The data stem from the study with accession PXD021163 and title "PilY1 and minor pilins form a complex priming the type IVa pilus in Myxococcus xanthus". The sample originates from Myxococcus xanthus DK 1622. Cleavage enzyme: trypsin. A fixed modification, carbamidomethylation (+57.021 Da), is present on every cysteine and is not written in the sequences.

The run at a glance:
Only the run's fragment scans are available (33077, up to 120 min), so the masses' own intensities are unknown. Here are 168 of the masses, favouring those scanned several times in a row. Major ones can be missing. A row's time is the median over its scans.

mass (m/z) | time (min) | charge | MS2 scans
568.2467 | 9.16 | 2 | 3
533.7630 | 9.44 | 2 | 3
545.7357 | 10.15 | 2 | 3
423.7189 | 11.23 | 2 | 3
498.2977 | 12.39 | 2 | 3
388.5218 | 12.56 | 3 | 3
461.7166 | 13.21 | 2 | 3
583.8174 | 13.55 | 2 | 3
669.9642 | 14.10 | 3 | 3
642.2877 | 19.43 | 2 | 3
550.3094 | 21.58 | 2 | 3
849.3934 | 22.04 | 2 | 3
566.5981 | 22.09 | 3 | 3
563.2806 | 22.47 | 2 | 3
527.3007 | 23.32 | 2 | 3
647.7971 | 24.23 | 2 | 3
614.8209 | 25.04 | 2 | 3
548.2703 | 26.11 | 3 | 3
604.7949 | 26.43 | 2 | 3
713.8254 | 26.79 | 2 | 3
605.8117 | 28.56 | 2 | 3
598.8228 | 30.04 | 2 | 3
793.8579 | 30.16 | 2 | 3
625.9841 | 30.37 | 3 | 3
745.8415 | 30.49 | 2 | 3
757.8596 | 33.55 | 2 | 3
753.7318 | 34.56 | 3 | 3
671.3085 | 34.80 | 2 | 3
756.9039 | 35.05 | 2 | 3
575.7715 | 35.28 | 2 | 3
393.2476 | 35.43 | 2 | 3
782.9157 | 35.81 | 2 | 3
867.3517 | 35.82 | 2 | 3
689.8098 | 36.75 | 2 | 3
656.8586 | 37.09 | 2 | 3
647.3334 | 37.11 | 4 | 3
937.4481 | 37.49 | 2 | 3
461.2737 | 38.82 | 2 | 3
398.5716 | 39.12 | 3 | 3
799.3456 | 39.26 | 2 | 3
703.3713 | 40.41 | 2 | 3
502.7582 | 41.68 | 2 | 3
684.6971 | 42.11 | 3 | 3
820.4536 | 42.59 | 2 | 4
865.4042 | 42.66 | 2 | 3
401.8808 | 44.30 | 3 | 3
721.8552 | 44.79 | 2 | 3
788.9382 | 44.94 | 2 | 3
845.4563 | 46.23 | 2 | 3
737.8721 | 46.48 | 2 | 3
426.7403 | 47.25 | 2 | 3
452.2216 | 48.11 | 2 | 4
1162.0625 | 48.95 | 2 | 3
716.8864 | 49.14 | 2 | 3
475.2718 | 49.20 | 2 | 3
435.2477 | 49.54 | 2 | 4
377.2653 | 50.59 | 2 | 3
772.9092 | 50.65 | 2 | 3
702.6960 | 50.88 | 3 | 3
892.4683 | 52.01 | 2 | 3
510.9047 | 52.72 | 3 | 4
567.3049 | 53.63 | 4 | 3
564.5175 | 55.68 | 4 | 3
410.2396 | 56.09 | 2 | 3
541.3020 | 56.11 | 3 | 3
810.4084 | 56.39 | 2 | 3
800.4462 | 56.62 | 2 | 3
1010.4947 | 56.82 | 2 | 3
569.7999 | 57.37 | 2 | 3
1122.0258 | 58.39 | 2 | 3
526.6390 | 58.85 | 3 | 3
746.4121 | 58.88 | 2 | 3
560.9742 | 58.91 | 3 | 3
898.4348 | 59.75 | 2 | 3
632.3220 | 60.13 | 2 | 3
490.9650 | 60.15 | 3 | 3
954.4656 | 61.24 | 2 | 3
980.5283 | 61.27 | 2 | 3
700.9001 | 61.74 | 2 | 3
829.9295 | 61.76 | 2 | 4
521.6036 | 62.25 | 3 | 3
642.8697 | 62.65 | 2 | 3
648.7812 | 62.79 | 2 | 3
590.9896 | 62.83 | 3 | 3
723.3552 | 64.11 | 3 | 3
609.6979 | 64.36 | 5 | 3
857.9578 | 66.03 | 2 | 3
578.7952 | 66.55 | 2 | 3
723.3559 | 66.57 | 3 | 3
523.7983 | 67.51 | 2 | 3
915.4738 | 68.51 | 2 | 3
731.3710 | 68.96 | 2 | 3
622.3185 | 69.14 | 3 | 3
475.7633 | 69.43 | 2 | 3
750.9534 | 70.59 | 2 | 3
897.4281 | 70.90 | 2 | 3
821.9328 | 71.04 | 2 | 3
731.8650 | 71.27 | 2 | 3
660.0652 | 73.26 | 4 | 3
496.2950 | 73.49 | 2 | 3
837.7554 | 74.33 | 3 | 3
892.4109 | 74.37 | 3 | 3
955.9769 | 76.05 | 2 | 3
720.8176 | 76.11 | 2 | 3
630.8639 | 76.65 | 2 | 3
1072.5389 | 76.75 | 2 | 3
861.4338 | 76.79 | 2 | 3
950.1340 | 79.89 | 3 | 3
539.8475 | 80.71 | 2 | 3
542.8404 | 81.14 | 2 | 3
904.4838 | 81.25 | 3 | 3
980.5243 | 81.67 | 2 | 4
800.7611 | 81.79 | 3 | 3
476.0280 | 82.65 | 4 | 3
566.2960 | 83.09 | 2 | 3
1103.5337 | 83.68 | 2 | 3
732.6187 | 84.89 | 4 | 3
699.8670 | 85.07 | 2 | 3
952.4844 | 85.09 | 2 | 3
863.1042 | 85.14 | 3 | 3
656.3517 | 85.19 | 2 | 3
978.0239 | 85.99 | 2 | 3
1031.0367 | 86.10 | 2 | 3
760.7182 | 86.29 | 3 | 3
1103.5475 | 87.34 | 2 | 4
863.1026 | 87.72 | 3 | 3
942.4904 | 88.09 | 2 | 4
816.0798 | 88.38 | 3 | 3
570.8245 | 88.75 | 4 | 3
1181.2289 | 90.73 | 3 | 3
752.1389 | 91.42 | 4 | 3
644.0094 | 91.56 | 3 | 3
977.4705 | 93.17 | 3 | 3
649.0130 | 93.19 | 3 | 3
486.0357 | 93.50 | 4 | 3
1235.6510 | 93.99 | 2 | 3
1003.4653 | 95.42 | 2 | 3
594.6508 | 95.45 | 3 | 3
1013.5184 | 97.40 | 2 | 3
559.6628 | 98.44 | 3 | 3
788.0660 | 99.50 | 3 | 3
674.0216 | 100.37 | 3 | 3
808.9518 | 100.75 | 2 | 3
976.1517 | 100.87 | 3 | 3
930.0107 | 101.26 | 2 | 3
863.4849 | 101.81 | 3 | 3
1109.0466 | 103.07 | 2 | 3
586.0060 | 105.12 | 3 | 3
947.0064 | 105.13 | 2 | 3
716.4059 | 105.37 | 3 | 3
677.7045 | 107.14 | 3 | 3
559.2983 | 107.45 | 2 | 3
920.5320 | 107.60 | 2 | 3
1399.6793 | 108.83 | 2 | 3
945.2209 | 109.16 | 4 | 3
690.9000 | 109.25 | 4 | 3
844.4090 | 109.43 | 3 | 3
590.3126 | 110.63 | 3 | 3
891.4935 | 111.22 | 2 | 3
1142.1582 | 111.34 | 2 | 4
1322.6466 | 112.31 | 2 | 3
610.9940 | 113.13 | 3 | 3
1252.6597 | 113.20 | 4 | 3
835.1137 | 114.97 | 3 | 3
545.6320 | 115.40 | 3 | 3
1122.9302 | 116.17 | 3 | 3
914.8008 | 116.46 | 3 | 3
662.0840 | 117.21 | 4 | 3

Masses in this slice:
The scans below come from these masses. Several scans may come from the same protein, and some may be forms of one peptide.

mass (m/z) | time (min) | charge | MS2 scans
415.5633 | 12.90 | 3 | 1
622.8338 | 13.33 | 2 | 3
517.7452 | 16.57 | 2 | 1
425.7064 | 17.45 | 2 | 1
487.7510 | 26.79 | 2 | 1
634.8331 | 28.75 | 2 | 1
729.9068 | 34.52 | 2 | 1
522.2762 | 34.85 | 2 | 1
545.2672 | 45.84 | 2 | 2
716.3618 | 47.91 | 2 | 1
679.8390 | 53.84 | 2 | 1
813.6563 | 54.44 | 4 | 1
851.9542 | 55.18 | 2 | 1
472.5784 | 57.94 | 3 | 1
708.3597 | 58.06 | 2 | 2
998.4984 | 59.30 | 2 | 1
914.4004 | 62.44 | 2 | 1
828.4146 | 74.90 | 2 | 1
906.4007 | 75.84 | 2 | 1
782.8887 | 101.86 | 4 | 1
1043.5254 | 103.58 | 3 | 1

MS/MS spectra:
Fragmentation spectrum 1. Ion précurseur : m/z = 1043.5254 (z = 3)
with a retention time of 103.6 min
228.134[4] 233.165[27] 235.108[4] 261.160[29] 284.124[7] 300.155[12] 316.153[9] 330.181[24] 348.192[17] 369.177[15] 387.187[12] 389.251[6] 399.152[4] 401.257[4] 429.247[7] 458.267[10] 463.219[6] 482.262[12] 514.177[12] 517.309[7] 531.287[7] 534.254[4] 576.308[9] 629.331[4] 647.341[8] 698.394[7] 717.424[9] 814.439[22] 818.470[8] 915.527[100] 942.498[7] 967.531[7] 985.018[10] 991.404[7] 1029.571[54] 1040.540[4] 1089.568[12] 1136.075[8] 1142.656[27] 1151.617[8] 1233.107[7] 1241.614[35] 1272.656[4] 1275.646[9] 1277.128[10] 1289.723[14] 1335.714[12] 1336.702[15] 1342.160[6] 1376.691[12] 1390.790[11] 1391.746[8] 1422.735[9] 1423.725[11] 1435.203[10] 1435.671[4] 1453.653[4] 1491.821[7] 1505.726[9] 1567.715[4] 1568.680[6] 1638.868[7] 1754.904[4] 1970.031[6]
First choice: LFSVEAPDADDSKDFTTFLNPTSLQTLR
Certainty: very likely
Alternatives: none
Protein: Glutamine--tRNA ligase (glnS, Q1D9U0)
Matched peaks:
228.134	int LN
233.165	a2
235.108	int FS
261.160	b2
284.124	int APD
300.155	int VEA
316.153	int SVE
330.181	b3-18
348.192	b3
387.187	int SVEA
389.251	y3
399.152	int PDAD
429.247	b4-18
458.267	y8^2
463.219	int FSVE
514.177	int PDADD
517.309	y4
576.308	b5
629.331	b6-18
647.341	b6
717.424	y6
818.470	y7
915.527	y8
985.018	y17^2
1029.571	y9
1142.656	y10
1233.107	y22-17^2
1241.614	y22^2
1277.128	y23^2
1289.723	y11
1491.821	y13

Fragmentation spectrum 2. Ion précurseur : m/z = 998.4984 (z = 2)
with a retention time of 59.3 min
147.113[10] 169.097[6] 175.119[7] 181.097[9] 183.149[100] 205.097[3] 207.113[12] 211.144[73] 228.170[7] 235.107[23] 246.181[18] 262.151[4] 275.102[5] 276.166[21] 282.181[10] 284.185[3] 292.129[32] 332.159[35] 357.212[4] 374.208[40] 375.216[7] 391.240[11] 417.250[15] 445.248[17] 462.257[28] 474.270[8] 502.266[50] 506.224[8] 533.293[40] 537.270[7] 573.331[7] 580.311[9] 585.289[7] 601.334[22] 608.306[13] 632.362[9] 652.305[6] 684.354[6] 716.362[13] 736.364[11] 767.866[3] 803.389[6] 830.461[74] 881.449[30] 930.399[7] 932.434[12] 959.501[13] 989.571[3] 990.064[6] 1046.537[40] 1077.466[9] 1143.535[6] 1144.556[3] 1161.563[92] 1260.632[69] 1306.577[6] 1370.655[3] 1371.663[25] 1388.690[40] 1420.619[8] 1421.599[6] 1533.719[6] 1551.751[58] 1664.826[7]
First choice: YAPIYQVDSEPTVASEVK
Certainty: near certain
Alternatives: none
Protein: Energy transducer TonB (BHS09_32575, A0AAE6G5K7)
Matched peaks:
147.113	y1
169.097	int AP
183.149	int PI-28
207.113	a2
211.144	int PI
228.170	y2-18
235.107	b2
246.181	y2
282.181	int API
292.129	int YQ
332.159	b3
357.212	y3-18
374.208	int PIY
417.250	a4
445.248	b4
462.257	y4
502.266	int PIYQ
506.224	int YQVD
533.293	y5
580.311	a5
585.289	int PTVASE
601.334	int PIYQV
608.306	b5
632.362	y6
716.362	int PIYQVD
736.364	b6
767.866	y14-17^2
830.461	y8
881.449	y16^2
959.501	y9
1046.537	y10
1161.563	y11
1260.632	y12
1371.663	y13-17
1388.690	y13
1551.751	y14
1664.826	y15

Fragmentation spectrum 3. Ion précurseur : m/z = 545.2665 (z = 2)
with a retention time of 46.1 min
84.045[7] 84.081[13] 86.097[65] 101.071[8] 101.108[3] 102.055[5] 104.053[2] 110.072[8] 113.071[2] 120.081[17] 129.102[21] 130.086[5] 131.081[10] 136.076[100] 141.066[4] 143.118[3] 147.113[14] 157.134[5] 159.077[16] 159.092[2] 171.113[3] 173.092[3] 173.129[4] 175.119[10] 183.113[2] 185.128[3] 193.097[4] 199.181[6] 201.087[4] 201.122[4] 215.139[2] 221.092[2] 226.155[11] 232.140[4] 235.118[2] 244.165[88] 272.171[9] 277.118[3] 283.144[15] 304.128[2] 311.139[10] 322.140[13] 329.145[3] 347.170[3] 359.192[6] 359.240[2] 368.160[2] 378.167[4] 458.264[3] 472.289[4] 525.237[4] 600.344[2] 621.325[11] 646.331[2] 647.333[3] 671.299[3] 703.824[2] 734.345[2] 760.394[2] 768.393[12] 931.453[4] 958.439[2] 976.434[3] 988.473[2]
First choice: TGYFYVDPK
Certainty: near certain
Alternatives: none
Protein: Glutamine--tRNA ligase (glnS, Q1D9U0)
Matched peaks:
84.081	immonium K-17
101.108	immonium K
120.081	immonium F
129.102	y1-18
130.086	y1-17
131.081	a2
136.076	immonium Y
141.066	b2-18
147.113	y1
159.077	b2
193.097	int GY-28
221.092	int GY
226.155	y2-18
244.165	y2
283.144	int YF-28
304.128	b3-18
311.139	int YF
322.140	b3
359.192	y3
368.160	int GYF
378.167	int YVD
458.264	y4
525.237	int FYVD
621.325	y5
768.393	y6
931.453	y7
988.473	y8

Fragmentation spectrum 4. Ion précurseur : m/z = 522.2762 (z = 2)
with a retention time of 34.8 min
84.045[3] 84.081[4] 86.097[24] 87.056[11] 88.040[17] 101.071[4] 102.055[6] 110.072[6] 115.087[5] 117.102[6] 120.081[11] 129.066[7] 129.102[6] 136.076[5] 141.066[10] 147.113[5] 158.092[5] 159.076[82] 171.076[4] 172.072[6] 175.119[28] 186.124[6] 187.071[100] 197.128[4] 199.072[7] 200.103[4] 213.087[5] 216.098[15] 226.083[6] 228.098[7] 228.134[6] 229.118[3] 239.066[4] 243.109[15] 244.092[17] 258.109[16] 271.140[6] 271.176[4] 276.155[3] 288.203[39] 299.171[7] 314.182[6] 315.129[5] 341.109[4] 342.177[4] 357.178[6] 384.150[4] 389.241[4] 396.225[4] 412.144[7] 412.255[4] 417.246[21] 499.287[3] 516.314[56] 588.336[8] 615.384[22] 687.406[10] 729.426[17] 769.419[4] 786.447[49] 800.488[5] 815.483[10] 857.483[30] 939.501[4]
First choice: DAAGNVVELR
Certainty: near certain
Alternatives: none
Protein: Glutamine--tRNA ligase (glnS, Q1D9U0)
Matched peaks:
84.045	immonium E-18
86.097	immonium L/I
87.056	immonium N
88.040	a1
101.071	int AG-28
102.055	immonium E
129.066	int AG
158.092	y1-17
159.076	a2
172.072	int GN
175.119	y1
187.071	b2
200.103	int AAG
229.118	int VE
243.109	int AGN
258.109	b3
271.140	int GNV
271.176	y2-17
288.203	y2
315.129	b4
342.177	int AGNV
412.144	b5-17
417.246	y3
499.287	y4-17
516.314	y4
615.384	y5
729.426	y6
769.419	y7-17
786.447	y7
857.483	y8
Probable co-eluting peptide: NEIVAQIEK (2+), giving y1 147.113, b2 244.092, y2 276.155, b3 357.178, y3 389.241, y5 588.336, y6 687.406, y7 800.488

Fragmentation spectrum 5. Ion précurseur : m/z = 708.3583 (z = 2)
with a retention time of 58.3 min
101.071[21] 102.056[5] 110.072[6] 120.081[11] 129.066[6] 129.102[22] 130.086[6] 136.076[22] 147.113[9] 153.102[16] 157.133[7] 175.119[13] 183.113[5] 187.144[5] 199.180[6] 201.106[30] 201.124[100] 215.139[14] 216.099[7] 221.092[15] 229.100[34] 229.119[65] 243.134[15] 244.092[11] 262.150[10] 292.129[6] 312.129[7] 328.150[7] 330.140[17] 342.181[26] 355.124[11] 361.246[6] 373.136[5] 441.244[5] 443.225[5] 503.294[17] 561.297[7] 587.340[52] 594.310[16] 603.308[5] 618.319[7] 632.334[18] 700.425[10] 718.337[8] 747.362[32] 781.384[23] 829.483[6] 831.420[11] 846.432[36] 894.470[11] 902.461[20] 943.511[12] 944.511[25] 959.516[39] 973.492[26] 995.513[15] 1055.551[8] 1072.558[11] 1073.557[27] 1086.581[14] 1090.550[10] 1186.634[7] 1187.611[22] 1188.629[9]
First choice: VEPMLVDAAVESR
Certainty: very likely
Alternatives: none
Protein: Glutamine--tRNA ligase (glnS, Q1D9U0)
Matched peaks:
102.056	immonium E
175.119	y1
201.124	a2
229.119	b2
262.150	y2
561.297	y5
594.310	y11^2
632.334	y6
747.362	y7
846.432	y8
959.516	y9
1072.558	y10-18
1090.550	y10
1187.611	y11

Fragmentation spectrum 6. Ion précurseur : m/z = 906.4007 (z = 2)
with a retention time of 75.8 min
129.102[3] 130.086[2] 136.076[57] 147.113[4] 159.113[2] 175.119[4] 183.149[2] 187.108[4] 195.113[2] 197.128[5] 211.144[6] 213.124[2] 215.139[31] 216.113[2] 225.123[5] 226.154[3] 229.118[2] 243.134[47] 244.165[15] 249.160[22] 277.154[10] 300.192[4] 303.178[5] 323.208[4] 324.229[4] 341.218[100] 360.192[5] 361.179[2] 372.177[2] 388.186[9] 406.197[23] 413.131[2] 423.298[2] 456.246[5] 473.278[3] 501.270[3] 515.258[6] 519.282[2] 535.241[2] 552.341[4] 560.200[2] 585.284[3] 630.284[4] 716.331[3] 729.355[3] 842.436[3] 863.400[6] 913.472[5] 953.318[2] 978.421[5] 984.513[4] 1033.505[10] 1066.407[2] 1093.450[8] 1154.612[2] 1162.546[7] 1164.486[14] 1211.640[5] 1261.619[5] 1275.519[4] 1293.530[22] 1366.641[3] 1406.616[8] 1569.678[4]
First choice: ELYIEADDFMEDPPK
Certainty: very likely
Alternatives: none
Protein: Glutamine--tRNA ligase (glnS, Q1D9U0)
Matched peaks:
129.102	y1-18
130.086	y1-17
136.076	immonium Y
147.113	y1
195.113	int PP
215.139	a2
225.123	b2-18
226.154	y2-18
243.134	b2
244.165	y2
249.160	int LY-28
277.154	int LY
323.208	y3-18
341.218	y3
388.186	b3-18
406.197	b3
456.246	y4
501.270	b4-18
519.282	b4
585.284	y5
716.331	y6
863.400	y7
978.421	y8
1093.450	y9
1164.486	y10
1275.519	y11-18
1293.530	y11
1406.616	y12
1569.678	y13

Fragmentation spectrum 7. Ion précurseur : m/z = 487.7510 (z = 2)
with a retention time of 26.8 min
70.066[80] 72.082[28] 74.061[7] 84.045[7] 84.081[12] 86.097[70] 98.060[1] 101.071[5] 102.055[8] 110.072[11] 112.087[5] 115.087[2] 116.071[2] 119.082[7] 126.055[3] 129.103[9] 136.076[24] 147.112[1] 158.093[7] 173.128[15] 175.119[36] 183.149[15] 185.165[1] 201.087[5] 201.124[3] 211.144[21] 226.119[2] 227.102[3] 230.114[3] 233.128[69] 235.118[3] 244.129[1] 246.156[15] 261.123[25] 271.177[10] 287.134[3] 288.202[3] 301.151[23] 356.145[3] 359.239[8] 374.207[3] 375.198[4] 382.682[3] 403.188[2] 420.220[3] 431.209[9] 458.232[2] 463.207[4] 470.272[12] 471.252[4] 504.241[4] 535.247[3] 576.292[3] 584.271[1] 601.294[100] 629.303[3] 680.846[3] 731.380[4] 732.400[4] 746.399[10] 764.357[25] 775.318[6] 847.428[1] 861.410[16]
First choice: IPYPEEAR
Certainty: near certain
Alternatives: none
Protein: Energy transducer TonB (BHS09_32575, A0AAE6G5K7)
Matched peaks:
70.066	immonium P
84.045	immonium E-18
86.097	immonium L/I
102.055	immonium E
112.087	immonium R-17
136.076	immonium Y
158.093	y1-17
175.119	y1
183.149	a2
201.087	int EA
211.144	b2
227.102	int PE
233.128	int PY-28
246.156	y2
261.123	int PY
301.151	y5^2
356.145	int PEE
374.207	b3
375.198	y3
382.682	y6^2
431.209	y7^2
504.241	y4
584.271	y5-17
601.294	y5
764.357	y6
861.410	y7

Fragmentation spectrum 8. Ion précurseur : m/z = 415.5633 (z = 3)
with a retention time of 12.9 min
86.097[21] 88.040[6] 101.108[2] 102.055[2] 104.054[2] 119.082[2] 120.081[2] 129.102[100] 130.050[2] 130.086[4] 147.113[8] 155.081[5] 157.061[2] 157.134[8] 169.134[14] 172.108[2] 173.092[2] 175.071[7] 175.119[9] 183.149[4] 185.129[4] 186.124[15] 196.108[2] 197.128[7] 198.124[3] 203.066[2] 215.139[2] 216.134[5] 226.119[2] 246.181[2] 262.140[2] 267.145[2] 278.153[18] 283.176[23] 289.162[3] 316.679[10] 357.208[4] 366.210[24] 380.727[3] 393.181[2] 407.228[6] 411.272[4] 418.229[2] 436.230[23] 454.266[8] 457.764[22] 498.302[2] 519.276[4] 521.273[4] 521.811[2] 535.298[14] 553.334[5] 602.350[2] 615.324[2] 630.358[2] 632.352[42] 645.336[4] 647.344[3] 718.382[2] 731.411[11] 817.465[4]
First choice: DSKPGKPVFNR
Certainty: near certain
Alternatives: none
Protein: Glutamine--tRNA ligase (glnS, Q1D9U0)
Matched peaks:
88.040	a1
101.108	immonium K
120.081	immonium F
175.071	a2
175.119	y1
203.066	b2
283.176	int KPG
289.162	y2
316.679	y5^2
380.727	y6^2
411.272	int KPGK
436.230	y3
457.764	y8^2
521.811	y9^2
535.298	y4
615.324	y5-17
632.352	y5
817.465	y7
Probable co-eluting peptide: VPLKDMK (2+), giving y1 147.113, b2 197.128, y2 278.153, y3 393.181, y4 521.273, b5 553.334, y6 731.411

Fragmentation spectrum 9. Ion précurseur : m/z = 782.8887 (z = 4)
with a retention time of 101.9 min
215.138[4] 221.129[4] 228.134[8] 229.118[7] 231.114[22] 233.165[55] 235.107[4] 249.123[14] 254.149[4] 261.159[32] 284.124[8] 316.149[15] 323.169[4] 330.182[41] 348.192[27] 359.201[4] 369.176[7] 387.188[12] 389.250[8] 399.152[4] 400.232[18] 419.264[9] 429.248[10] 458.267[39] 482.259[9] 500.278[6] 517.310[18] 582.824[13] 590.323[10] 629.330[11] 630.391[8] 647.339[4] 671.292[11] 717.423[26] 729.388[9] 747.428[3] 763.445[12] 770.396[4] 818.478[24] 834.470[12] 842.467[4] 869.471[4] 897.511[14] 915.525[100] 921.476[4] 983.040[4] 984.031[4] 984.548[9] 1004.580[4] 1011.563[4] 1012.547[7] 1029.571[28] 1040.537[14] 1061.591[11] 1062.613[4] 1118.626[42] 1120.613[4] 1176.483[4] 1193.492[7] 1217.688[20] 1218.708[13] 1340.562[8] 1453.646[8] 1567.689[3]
The same neutral mass as scan 1, in a different charge state, but 2 min earlier. The peaks in common include that scan's b6, y3, y4, y6, y7, y8, y8^2 and y9.
First choice: LFSVEAPDADDSKDFTTFLNPTSLQTLR
Certainty: very likely
Alternatives: none
Protein: Glutamine--tRNA ligase (glnS, Q1D9U0)
Matched peaks:
215.138	int TL
221.129	int FT-28
228.134	int LN
229.118	int VE
231.114	int FT-18
233.165	a2
235.107	int FS
249.123	int FT
261.159	b2
284.124	int APD
316.149	int SVE
330.182	b3-18
348.192	b3
387.188	int SVEA
389.250	y3
399.152	int PDAD
429.248	b4-18
458.267	y8^2
500.278	y4-17
517.310	y4
629.330	b6-18
630.391	y5
647.339	b6
717.423	y6
818.478	y7
897.511	y8-18
915.525	y8
1011.563	y9-18
1012.547	y9-17
1029.571	y9

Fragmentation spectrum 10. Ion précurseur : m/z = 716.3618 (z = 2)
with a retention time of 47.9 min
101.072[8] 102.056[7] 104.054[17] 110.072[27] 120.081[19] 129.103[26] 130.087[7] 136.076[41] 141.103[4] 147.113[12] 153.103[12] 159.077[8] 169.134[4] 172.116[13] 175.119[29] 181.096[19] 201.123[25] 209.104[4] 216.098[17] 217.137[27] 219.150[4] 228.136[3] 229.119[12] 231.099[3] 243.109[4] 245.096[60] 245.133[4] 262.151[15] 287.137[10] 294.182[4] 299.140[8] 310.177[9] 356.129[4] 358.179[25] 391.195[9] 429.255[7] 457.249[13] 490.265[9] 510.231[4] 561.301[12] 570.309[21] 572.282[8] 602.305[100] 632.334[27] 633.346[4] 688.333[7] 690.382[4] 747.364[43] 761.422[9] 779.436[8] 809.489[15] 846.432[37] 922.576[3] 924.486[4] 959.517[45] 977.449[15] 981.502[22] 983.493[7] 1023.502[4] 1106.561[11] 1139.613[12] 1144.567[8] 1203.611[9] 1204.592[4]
Compared with scan 5, this peptide measures about 16.01 Da heavier. Recurring here: scan 5's b2, y1, y2, y5, y6, y7, y8 and y9. Moved by the same mass, divided by the ion's charge: that scan's y10 to 1106.561, y11 to 1203.611, y11^2 to 602.305.
First choice: VEPM(ox)LVDAAVESR
Certainty: near certain
Alternatives: none
Protein: Glutamine--tRNA ligase (glnS, Q1D9U0)
Matched peaks:
102.056	immonium E
104.054	immonium M
175.119	y1
201.123	a2
229.119	b2
245.096	int PM(ox)
262.151	y2
358.179	int PM(ox)L
391.195	y3
457.249	int PM(ox)LV
490.265	y4
561.301	y5
570.309	y11-64^2
602.305	y11^2
632.334	y6
747.364	y7
846.432	y8
959.517	y9
1106.561	y10
1139.613	y11-64
1203.611	y11

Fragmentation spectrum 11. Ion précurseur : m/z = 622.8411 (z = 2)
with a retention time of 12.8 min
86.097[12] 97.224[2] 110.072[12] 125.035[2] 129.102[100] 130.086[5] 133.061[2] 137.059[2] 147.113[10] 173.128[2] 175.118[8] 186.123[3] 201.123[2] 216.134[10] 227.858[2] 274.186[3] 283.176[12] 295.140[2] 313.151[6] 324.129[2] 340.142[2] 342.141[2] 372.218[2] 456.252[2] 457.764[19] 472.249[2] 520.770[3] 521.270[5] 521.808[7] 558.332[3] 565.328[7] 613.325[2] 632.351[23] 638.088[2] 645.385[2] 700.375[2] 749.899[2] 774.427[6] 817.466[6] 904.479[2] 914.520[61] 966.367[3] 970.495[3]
The same neutral mass as scan 8, in a different charge state and at about the same time. Shared peaks include scan 8's y1, y5, y7, y8^2 and y9^2.
First choice: DSKPGKPVFNR
Certainty: near certain
Alternatives: none
Protein: Glutamine--tRNA ligase (glnS, Q1D9U0)
Matched peaks:
175.118	y1
283.176	int KPG
313.151	b3-18
372.218	y6-17^2
457.764	y8^2
521.808	y9^2
565.328	y10^2
613.325	b6
632.351	y5
817.466	y7
914.520	y8

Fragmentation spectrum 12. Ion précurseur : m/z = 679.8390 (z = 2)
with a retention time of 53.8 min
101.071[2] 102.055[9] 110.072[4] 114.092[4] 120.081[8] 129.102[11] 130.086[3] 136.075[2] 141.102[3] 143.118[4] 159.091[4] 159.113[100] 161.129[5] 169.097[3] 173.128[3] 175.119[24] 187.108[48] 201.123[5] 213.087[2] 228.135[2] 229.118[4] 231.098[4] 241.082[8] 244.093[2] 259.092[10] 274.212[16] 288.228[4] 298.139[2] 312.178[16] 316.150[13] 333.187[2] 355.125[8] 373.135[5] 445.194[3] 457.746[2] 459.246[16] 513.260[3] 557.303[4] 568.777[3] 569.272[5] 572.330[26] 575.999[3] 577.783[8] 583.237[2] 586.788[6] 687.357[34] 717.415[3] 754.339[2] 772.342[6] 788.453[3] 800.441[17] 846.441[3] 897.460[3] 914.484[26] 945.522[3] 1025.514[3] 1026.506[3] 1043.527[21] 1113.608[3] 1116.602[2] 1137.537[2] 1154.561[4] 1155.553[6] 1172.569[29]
First choice: SVEENLDLFHR
Certainty: near certain
Alternatives: none
Protein: Glutamine--tRNA ligase (glnS, Q1D9U0)
Matched peaks:
102.055	immonium E
110.072	immonium H
120.081	immonium F
159.113	a2
169.097	b2-18
175.119	y1
187.108	b2
201.123	int VE-28
228.135	int NL
229.118	int VE
231.098	int EE-28
241.082	int EE-18
244.093	int EN
259.092	int EE
298.139	b3-18
312.178	y2
316.150	b3
355.125	int EEN-18
373.135	int EEN
445.194	b4
457.746	y7^2
459.246	y3
513.260	y8-18^2
572.330	y4
577.783	y9-18^2
586.788	y9^2
687.357	y5
800.441	y6
897.460	y7-17
914.484	y7
1025.514	y8-18
1026.506	y8-17
1043.527	y8
1154.561	y9-18
1155.553	y9-17
1172.569	y9

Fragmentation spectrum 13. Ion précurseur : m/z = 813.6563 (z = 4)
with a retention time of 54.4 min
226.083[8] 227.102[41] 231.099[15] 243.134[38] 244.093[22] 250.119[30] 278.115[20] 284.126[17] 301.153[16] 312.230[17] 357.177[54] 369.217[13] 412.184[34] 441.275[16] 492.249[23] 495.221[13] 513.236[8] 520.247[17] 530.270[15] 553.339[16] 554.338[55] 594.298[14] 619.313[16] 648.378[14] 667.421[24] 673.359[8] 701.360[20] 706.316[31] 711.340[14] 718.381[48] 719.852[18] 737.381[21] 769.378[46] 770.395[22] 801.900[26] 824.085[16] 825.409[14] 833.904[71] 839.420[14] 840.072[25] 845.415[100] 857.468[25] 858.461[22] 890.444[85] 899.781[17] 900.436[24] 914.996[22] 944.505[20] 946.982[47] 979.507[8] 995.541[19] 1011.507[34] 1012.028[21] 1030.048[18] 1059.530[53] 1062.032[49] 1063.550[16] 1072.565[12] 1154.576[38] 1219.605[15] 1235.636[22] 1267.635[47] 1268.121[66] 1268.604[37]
First choice: VVLENYPEGQTELLEVQNHPQKPEM(ox)GTR
Certainty: near certain
Alternatives: none
Protein: Glutamine--tRNA ligase (glnS, Q1D9U0)
Matched peaks:
226.083	int EN-18
227.102	int PE
231.099	int TE
243.134	int LE
244.093	int EN
250.119	int NY-28
278.115	int NY
284.126	int PEG
312.230	b3
357.177	int LEN
412.184	int PEGQ
441.275	b4
513.236	int PEGQT
530.270	y9^2
701.360	b6-17
706.316	y6
711.340	y12-17^2
718.381	b6
719.852	y12^2
737.381	y13-64^2
769.378	y13^2
833.904	y14^2
845.415	y22^3
890.444	y15^2
899.781	y23^3
914.996	y16-64^2
946.982	y16^2
979.507	y17-64^2
1011.507	y17^2
1059.530	y9
1062.032	y18^2
1154.576	y20^2
1267.635	y22^2

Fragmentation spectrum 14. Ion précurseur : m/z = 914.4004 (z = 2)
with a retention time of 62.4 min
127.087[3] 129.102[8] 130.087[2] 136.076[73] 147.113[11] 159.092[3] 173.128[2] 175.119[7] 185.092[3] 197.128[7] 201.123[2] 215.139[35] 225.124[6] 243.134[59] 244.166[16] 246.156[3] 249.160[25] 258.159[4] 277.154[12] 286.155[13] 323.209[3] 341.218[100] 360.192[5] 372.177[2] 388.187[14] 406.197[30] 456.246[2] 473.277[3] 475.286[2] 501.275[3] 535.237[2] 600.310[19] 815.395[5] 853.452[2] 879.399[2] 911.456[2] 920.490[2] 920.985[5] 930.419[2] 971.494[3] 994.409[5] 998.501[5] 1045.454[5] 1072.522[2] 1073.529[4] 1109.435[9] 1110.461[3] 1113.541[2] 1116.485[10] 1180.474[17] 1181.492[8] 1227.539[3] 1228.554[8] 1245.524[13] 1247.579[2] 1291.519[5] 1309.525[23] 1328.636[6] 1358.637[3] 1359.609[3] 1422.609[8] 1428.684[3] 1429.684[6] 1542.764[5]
Relative to scan 6, this peptide measures about 16.00 Da heavier. Recurring here: scan 6's b2, b3, y1, y2, y3 and y4. Moved by the same mass: that scan's y7 to 879.399, y8 to 994.409, y10 to 1180.474, y11 to 1309.525, y12 to 1422.609.
First choice: ELYIEADDFM(ox)EDPPK
Certainty: near certain
Alternatives: none
Protein: Glutamine--tRNA ligase (glnS, Q1D9U0)
Matched peaks:
129.102	y1-18
130.087	y1-17
136.076	immonium Y
147.113	y1
215.139	a2
225.124	b2-18
243.134	b2
244.166	y2
249.160	int LY-28
277.154	int LY
323.209	y3-18
341.218	y3
388.187	b3-18
406.197	b3
456.246	y4
501.275	b4-18
815.395	y7-64
879.399	y7
930.419	y8-64
994.409	y8
1045.454	y9-64
1116.485	y10-64
1180.474	y10
1245.524	y11-64
1291.519	y11-18
1309.525	y11
1422.609	y12

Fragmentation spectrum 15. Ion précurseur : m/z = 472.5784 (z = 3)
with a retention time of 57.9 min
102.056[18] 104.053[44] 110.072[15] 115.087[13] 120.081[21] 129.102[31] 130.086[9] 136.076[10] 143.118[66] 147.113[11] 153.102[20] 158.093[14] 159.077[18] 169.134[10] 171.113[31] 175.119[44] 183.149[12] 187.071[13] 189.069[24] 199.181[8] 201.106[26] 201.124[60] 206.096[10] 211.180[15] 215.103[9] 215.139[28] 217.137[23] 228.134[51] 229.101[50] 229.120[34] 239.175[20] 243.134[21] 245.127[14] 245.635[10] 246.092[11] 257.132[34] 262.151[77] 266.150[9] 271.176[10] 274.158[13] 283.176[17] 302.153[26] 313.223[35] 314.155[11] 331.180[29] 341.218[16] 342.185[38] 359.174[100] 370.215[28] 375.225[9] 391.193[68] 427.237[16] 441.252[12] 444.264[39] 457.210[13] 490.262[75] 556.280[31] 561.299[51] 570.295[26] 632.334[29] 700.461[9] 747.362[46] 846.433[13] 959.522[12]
Same neutral mass as scan 5, in a different charge state and at about the same time. Recurring here: that scan's b2, y1, y2, y5, y6, y7, y8 and y9.
First choice: VEPMLVDAAVESR
Certainty: near certain
Alternatives: none
Protein: Glutamine--tRNA ligase (glnS, Q1D9U0)
Matched peaks:
102.056	immonium E
104.053	immonium M
158.093	y1-17
175.119	y1
201.124	a2
229.120	b2
245.127	y2-17
245.635	y4^2
262.151	y2
342.185	int PML
391.193	y3
441.252	int PMLV
457.210	b4
490.262	y4
556.280	int PMLVD
561.299	y5
570.295	b5
632.334	y6
747.362	y7
846.433	y8
959.522	y9

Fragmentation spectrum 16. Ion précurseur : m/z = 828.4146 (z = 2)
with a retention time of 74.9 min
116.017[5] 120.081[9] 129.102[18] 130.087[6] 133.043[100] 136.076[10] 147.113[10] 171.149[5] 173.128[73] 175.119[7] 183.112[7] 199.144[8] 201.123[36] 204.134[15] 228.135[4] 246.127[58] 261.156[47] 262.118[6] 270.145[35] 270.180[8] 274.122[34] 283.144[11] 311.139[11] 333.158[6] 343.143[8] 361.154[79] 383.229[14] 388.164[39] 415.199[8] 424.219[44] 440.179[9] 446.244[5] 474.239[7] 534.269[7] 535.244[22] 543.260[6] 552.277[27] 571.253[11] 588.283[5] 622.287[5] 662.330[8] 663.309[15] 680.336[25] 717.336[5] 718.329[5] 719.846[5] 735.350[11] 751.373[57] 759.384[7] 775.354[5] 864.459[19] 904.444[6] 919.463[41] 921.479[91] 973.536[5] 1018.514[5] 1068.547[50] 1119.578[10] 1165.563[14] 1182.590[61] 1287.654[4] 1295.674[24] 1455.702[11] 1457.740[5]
First choice: SICLNFGLAQQYGGK
Certainty: near certain
Alternatives: none
Protein: Glutamine--tRNA ligase (glnS, Q1D9U0)
Matched peaks:
120.081	immonium F
129.102	y1-18
130.087	y1-17
133.043	immonium C(cam)
136.076	immonium Y
147.113	y1
173.128	a2
183.112	b2-18
201.123	b2
204.134	y2
228.135	int LN
246.127	int IC-28
261.156	y3
262.118	int NF
274.122	int IC
333.158	a3
343.143	b3-18
361.154	b3
388.164	int CLN
424.219	y4
446.244	a4
474.239	b4
552.277	y5
571.253	b5-17
588.283	b5
663.309	y6-17
680.336	y6
717.336	b6-18
718.329	b6-17
719.846	y13-17^2
735.350	b6
751.373	y7
864.459	y8
904.444	y9-17
921.479	y9
1068.547	y10
1165.563	y11-17
1182.590	y11
1295.674	y12
1455.702	y13

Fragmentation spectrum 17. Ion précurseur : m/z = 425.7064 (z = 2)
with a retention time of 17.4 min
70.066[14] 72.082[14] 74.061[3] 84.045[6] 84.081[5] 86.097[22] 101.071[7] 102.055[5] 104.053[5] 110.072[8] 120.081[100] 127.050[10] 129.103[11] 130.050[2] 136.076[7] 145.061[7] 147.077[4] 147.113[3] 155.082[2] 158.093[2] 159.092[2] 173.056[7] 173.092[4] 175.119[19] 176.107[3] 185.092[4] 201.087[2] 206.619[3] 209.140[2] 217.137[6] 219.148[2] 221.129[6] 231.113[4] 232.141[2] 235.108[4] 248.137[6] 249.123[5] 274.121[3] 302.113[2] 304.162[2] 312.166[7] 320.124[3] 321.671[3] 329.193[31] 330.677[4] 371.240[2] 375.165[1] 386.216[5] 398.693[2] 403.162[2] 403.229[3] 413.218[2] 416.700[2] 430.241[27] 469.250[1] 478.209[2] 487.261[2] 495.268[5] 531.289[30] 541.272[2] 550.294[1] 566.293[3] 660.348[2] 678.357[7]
First choice: GDFTTPGR
Certainty: near certain
Alternatives: none
Protein: Glutamine--tRNA ligase (glnS, Q1D9U0)
Matched peaks:
70.066	immonium P
74.061	immonium T
120.081	immonium F
145.061	a2
155.082	int PG
158.093	y1-17
173.056	b2
175.119	y1
206.619	y4-18^2
221.129	int FT-28
231.113	int FT-18
232.141	y2
249.123	int FT
302.113	b3-18
312.166	y3-17
320.124	b3
329.193	y3
330.677	y6-18^2
403.162	b4-18
413.218	y4-17
416.700	parent-18^2
430.241	y4
531.289	y5
660.348	y6-18
678.357	y6

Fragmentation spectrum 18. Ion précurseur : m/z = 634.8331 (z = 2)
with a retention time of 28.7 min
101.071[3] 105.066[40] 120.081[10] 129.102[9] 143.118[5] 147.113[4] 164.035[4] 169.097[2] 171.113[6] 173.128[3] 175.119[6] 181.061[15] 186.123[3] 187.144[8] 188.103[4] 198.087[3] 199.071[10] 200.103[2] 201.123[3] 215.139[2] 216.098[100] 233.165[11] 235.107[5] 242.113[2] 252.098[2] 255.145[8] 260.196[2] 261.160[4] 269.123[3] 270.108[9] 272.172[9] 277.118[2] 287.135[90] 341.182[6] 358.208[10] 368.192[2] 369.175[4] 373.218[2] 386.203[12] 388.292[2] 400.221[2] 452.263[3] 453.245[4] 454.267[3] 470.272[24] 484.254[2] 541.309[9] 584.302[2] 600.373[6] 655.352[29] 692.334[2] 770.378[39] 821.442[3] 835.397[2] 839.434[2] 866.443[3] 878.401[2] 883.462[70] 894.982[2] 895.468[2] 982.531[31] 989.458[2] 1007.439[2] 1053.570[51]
First choice: SQAVLDNAPTPR
Certainty: near certain
Alternatives: none
Protein: Energy transducer TonB (BHS09_32575, A0AAE6G5K7)
Matched peaks:
101.071	immonium Q
143.118	int AV-28
169.097	int AP
171.113	int AV
175.119	y1
188.103	a2
198.087	b2-18
199.071	b2-17
200.103	int QA
216.098	b2
255.145	y2-17
269.123	b3-18
270.108	b3-17
272.172	y2
287.135	b3
358.208	a4
368.192	b4-18
369.175	b4-17
373.218	y3
386.203	b4
452.263	y4-18
453.245	y4-17
470.272	y4
541.309	y5
655.352	y6
770.378	y7
866.443	y8-17
883.462	y8
982.531	y9
1053.570	y10

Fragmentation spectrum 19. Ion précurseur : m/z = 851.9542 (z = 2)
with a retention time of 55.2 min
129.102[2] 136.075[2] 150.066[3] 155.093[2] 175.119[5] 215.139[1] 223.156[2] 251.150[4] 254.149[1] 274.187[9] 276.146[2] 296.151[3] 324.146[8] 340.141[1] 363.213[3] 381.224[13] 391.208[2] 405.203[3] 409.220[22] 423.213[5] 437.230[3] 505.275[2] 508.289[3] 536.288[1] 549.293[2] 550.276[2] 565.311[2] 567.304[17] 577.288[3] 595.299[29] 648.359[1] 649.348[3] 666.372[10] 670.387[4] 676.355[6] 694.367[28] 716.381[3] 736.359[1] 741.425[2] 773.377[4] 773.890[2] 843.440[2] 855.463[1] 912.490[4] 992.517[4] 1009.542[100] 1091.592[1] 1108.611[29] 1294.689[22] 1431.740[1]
First choice: GTLHWVPGNAPVAEVR
Certainty: near certain
Alternatives: none
Protein: Glutamine--tRNA ligase (glnS, Q1D9U0)
Matched peaks:
175.119	y1
215.139	int TL
223.156	int LH-28
251.150	int LH
254.149	b3-18
274.187	y2
296.151	int HW-28
324.146	int HW
381.224	a4
391.208	b4-18
409.220	b4
423.213	int HWV
437.230	int LHW
505.275	y10^2
567.304	a5
577.288	b5-18
595.299	b5
666.372	a6
670.387	y6
676.355	b6-18
694.367	b6
716.381	y13^2
741.425	y7
843.440	parent-17^2
855.463	y8
912.490	y9
992.517	y10-17
1009.542	y10
1091.592	y11-17
1108.611	y11
1294.689	y12
1431.740	y13

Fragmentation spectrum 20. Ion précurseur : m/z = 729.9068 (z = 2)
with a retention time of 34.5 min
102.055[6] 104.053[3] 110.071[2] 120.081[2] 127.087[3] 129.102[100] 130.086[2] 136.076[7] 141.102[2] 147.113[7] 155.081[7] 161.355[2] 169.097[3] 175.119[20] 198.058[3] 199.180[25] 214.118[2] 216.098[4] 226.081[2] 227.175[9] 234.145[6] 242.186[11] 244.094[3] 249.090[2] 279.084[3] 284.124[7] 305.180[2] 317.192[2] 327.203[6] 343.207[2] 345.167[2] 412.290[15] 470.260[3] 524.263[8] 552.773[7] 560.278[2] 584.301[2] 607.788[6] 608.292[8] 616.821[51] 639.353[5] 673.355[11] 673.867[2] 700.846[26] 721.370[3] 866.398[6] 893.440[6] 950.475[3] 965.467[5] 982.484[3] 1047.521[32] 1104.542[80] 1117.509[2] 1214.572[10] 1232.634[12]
First choice: ILKGPGYGLNEAAR
Certainty: near certain
Alternatives: none
Protein: Energy transducer TonB (BHS09_32575, A0AAE6G5K7)
Matched peaks:
102.055	immonium E
127.087	int GP-28
136.076	immonium Y
155.081	int GP
175.119	y1
199.180	a2
216.098	int NE-28
226.081	int NE-18
227.175	b2
242.186	int LK
244.094	int NE
317.192	y3
412.290	b4
524.263	y10^2
552.773	y11^2
560.278	y5
616.821	y12^2
673.355	y6
893.440	y8
950.475	y9
1047.521	y10
1104.542	y11
1232.634	y12

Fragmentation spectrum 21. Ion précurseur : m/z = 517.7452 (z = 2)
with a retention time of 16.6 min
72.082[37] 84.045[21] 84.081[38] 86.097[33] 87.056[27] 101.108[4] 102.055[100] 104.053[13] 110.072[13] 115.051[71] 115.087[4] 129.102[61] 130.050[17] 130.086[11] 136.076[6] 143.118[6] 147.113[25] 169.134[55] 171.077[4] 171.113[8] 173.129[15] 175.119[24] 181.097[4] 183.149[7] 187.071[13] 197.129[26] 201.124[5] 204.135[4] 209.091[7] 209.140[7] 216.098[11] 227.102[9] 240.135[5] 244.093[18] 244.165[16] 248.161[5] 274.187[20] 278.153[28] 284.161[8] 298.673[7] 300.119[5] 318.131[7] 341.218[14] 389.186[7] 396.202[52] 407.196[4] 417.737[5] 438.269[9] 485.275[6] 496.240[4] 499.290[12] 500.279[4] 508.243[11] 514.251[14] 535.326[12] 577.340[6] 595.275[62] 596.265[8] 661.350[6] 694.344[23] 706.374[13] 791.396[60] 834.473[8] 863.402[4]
First choice: GGEPVSTEMK
Certainty: near certain
Alternatives: none
Protein: Energy transducer TonB (BHS09_32575, A0AAE6G5K7)
Matched peaks:
72.082	immonium V
84.045	immonium E-18
84.081	immonium K-17
87.056	a2
101.108	immonium K
102.055	immonium E
104.053	immonium M
115.051	b2
129.102	y1-18
130.086	y1-17
147.113	y1
216.098	a3
244.093	b3
278.153	y2
284.161	int PVS
300.119	int STE-18
318.131	int STE
389.186	y3-18
396.202	y7^2
407.196	y3
508.243	y4
514.251	int PVSTE
595.275	y5
694.344	y6
791.396	y7

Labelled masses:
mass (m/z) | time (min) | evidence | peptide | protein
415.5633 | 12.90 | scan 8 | DSKPGKPVFNR | glnS
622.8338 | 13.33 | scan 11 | DSKPGKPVFNR | glnS
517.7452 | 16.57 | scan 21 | GGEPVSTEMK | Energy transducer TonB (A0AAE6G5K7)
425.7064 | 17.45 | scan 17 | GDFTTPGR | glnS
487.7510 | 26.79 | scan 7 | IPYPEEAR | Energy transducer TonB (A0AAE6G5K7)
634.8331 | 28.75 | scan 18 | SQAVLDNAPTPR | Energy transducer TonB (A0AAE6G5K7)
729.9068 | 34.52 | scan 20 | ILKGPGYGLNEAAR | Energy transducer TonB (A0AAE6G5K7)
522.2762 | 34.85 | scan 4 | DAAGNVVELR | glnS
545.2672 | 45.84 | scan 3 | TGYFYVDPK | glnS
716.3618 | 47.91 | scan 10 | VEPM(ox)LVDAAVESR | glnS
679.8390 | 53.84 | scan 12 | SVEENLDLFHR | glnS
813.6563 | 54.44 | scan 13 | VVLENYPEGQTELLEVQNHPQKPEM(ox)GTR | glnS
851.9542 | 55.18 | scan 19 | GTLHWVPGNAPVAEVR | glnS
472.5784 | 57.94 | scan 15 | VEPMLVDAAVESR | glnS
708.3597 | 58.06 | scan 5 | VEPMLVDAAVESR | glnS
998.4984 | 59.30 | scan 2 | YAPIYQVDSEPTVASEVK | Energy transducer TonB (A0AAE6G5K7)
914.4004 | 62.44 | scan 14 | ELYIEADDFM(ox)EDPPK | glnS
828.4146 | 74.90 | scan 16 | SICLNFGLAQQYGGK | glnS
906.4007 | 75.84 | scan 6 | ELYIEADDFMEDPPK | glnS
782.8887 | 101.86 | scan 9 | LFSVEAPDADDSKDFTTFLNPTSLQTLR | glnS
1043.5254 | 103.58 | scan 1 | LFSVEAPDADDSKDFTTFLNPTSLQTLR | glnS

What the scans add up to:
- Scans 1, 3, 4, 5, 6, 8, 9, 10, 11, 12, 13, 14, 15, 16, 17 and 19: 11 peptides of Glutamine--tRNA ligase (glnS, Q1D9U0). These scans cover residues 49-63, 137-144, 152-162, 354-381, 388-402, 429-438, 458-473, 478-505, 509-521 and 527-546 of its 562 residues.
- Scans 2, 7, 18, 20 and 21: 5 peptides of Energy transducer TonB (BHS09_32575, A0AAE6G5K7). These scans cover residues 2-13, 173-198, 223-236 and 250-259 of its 267 residues.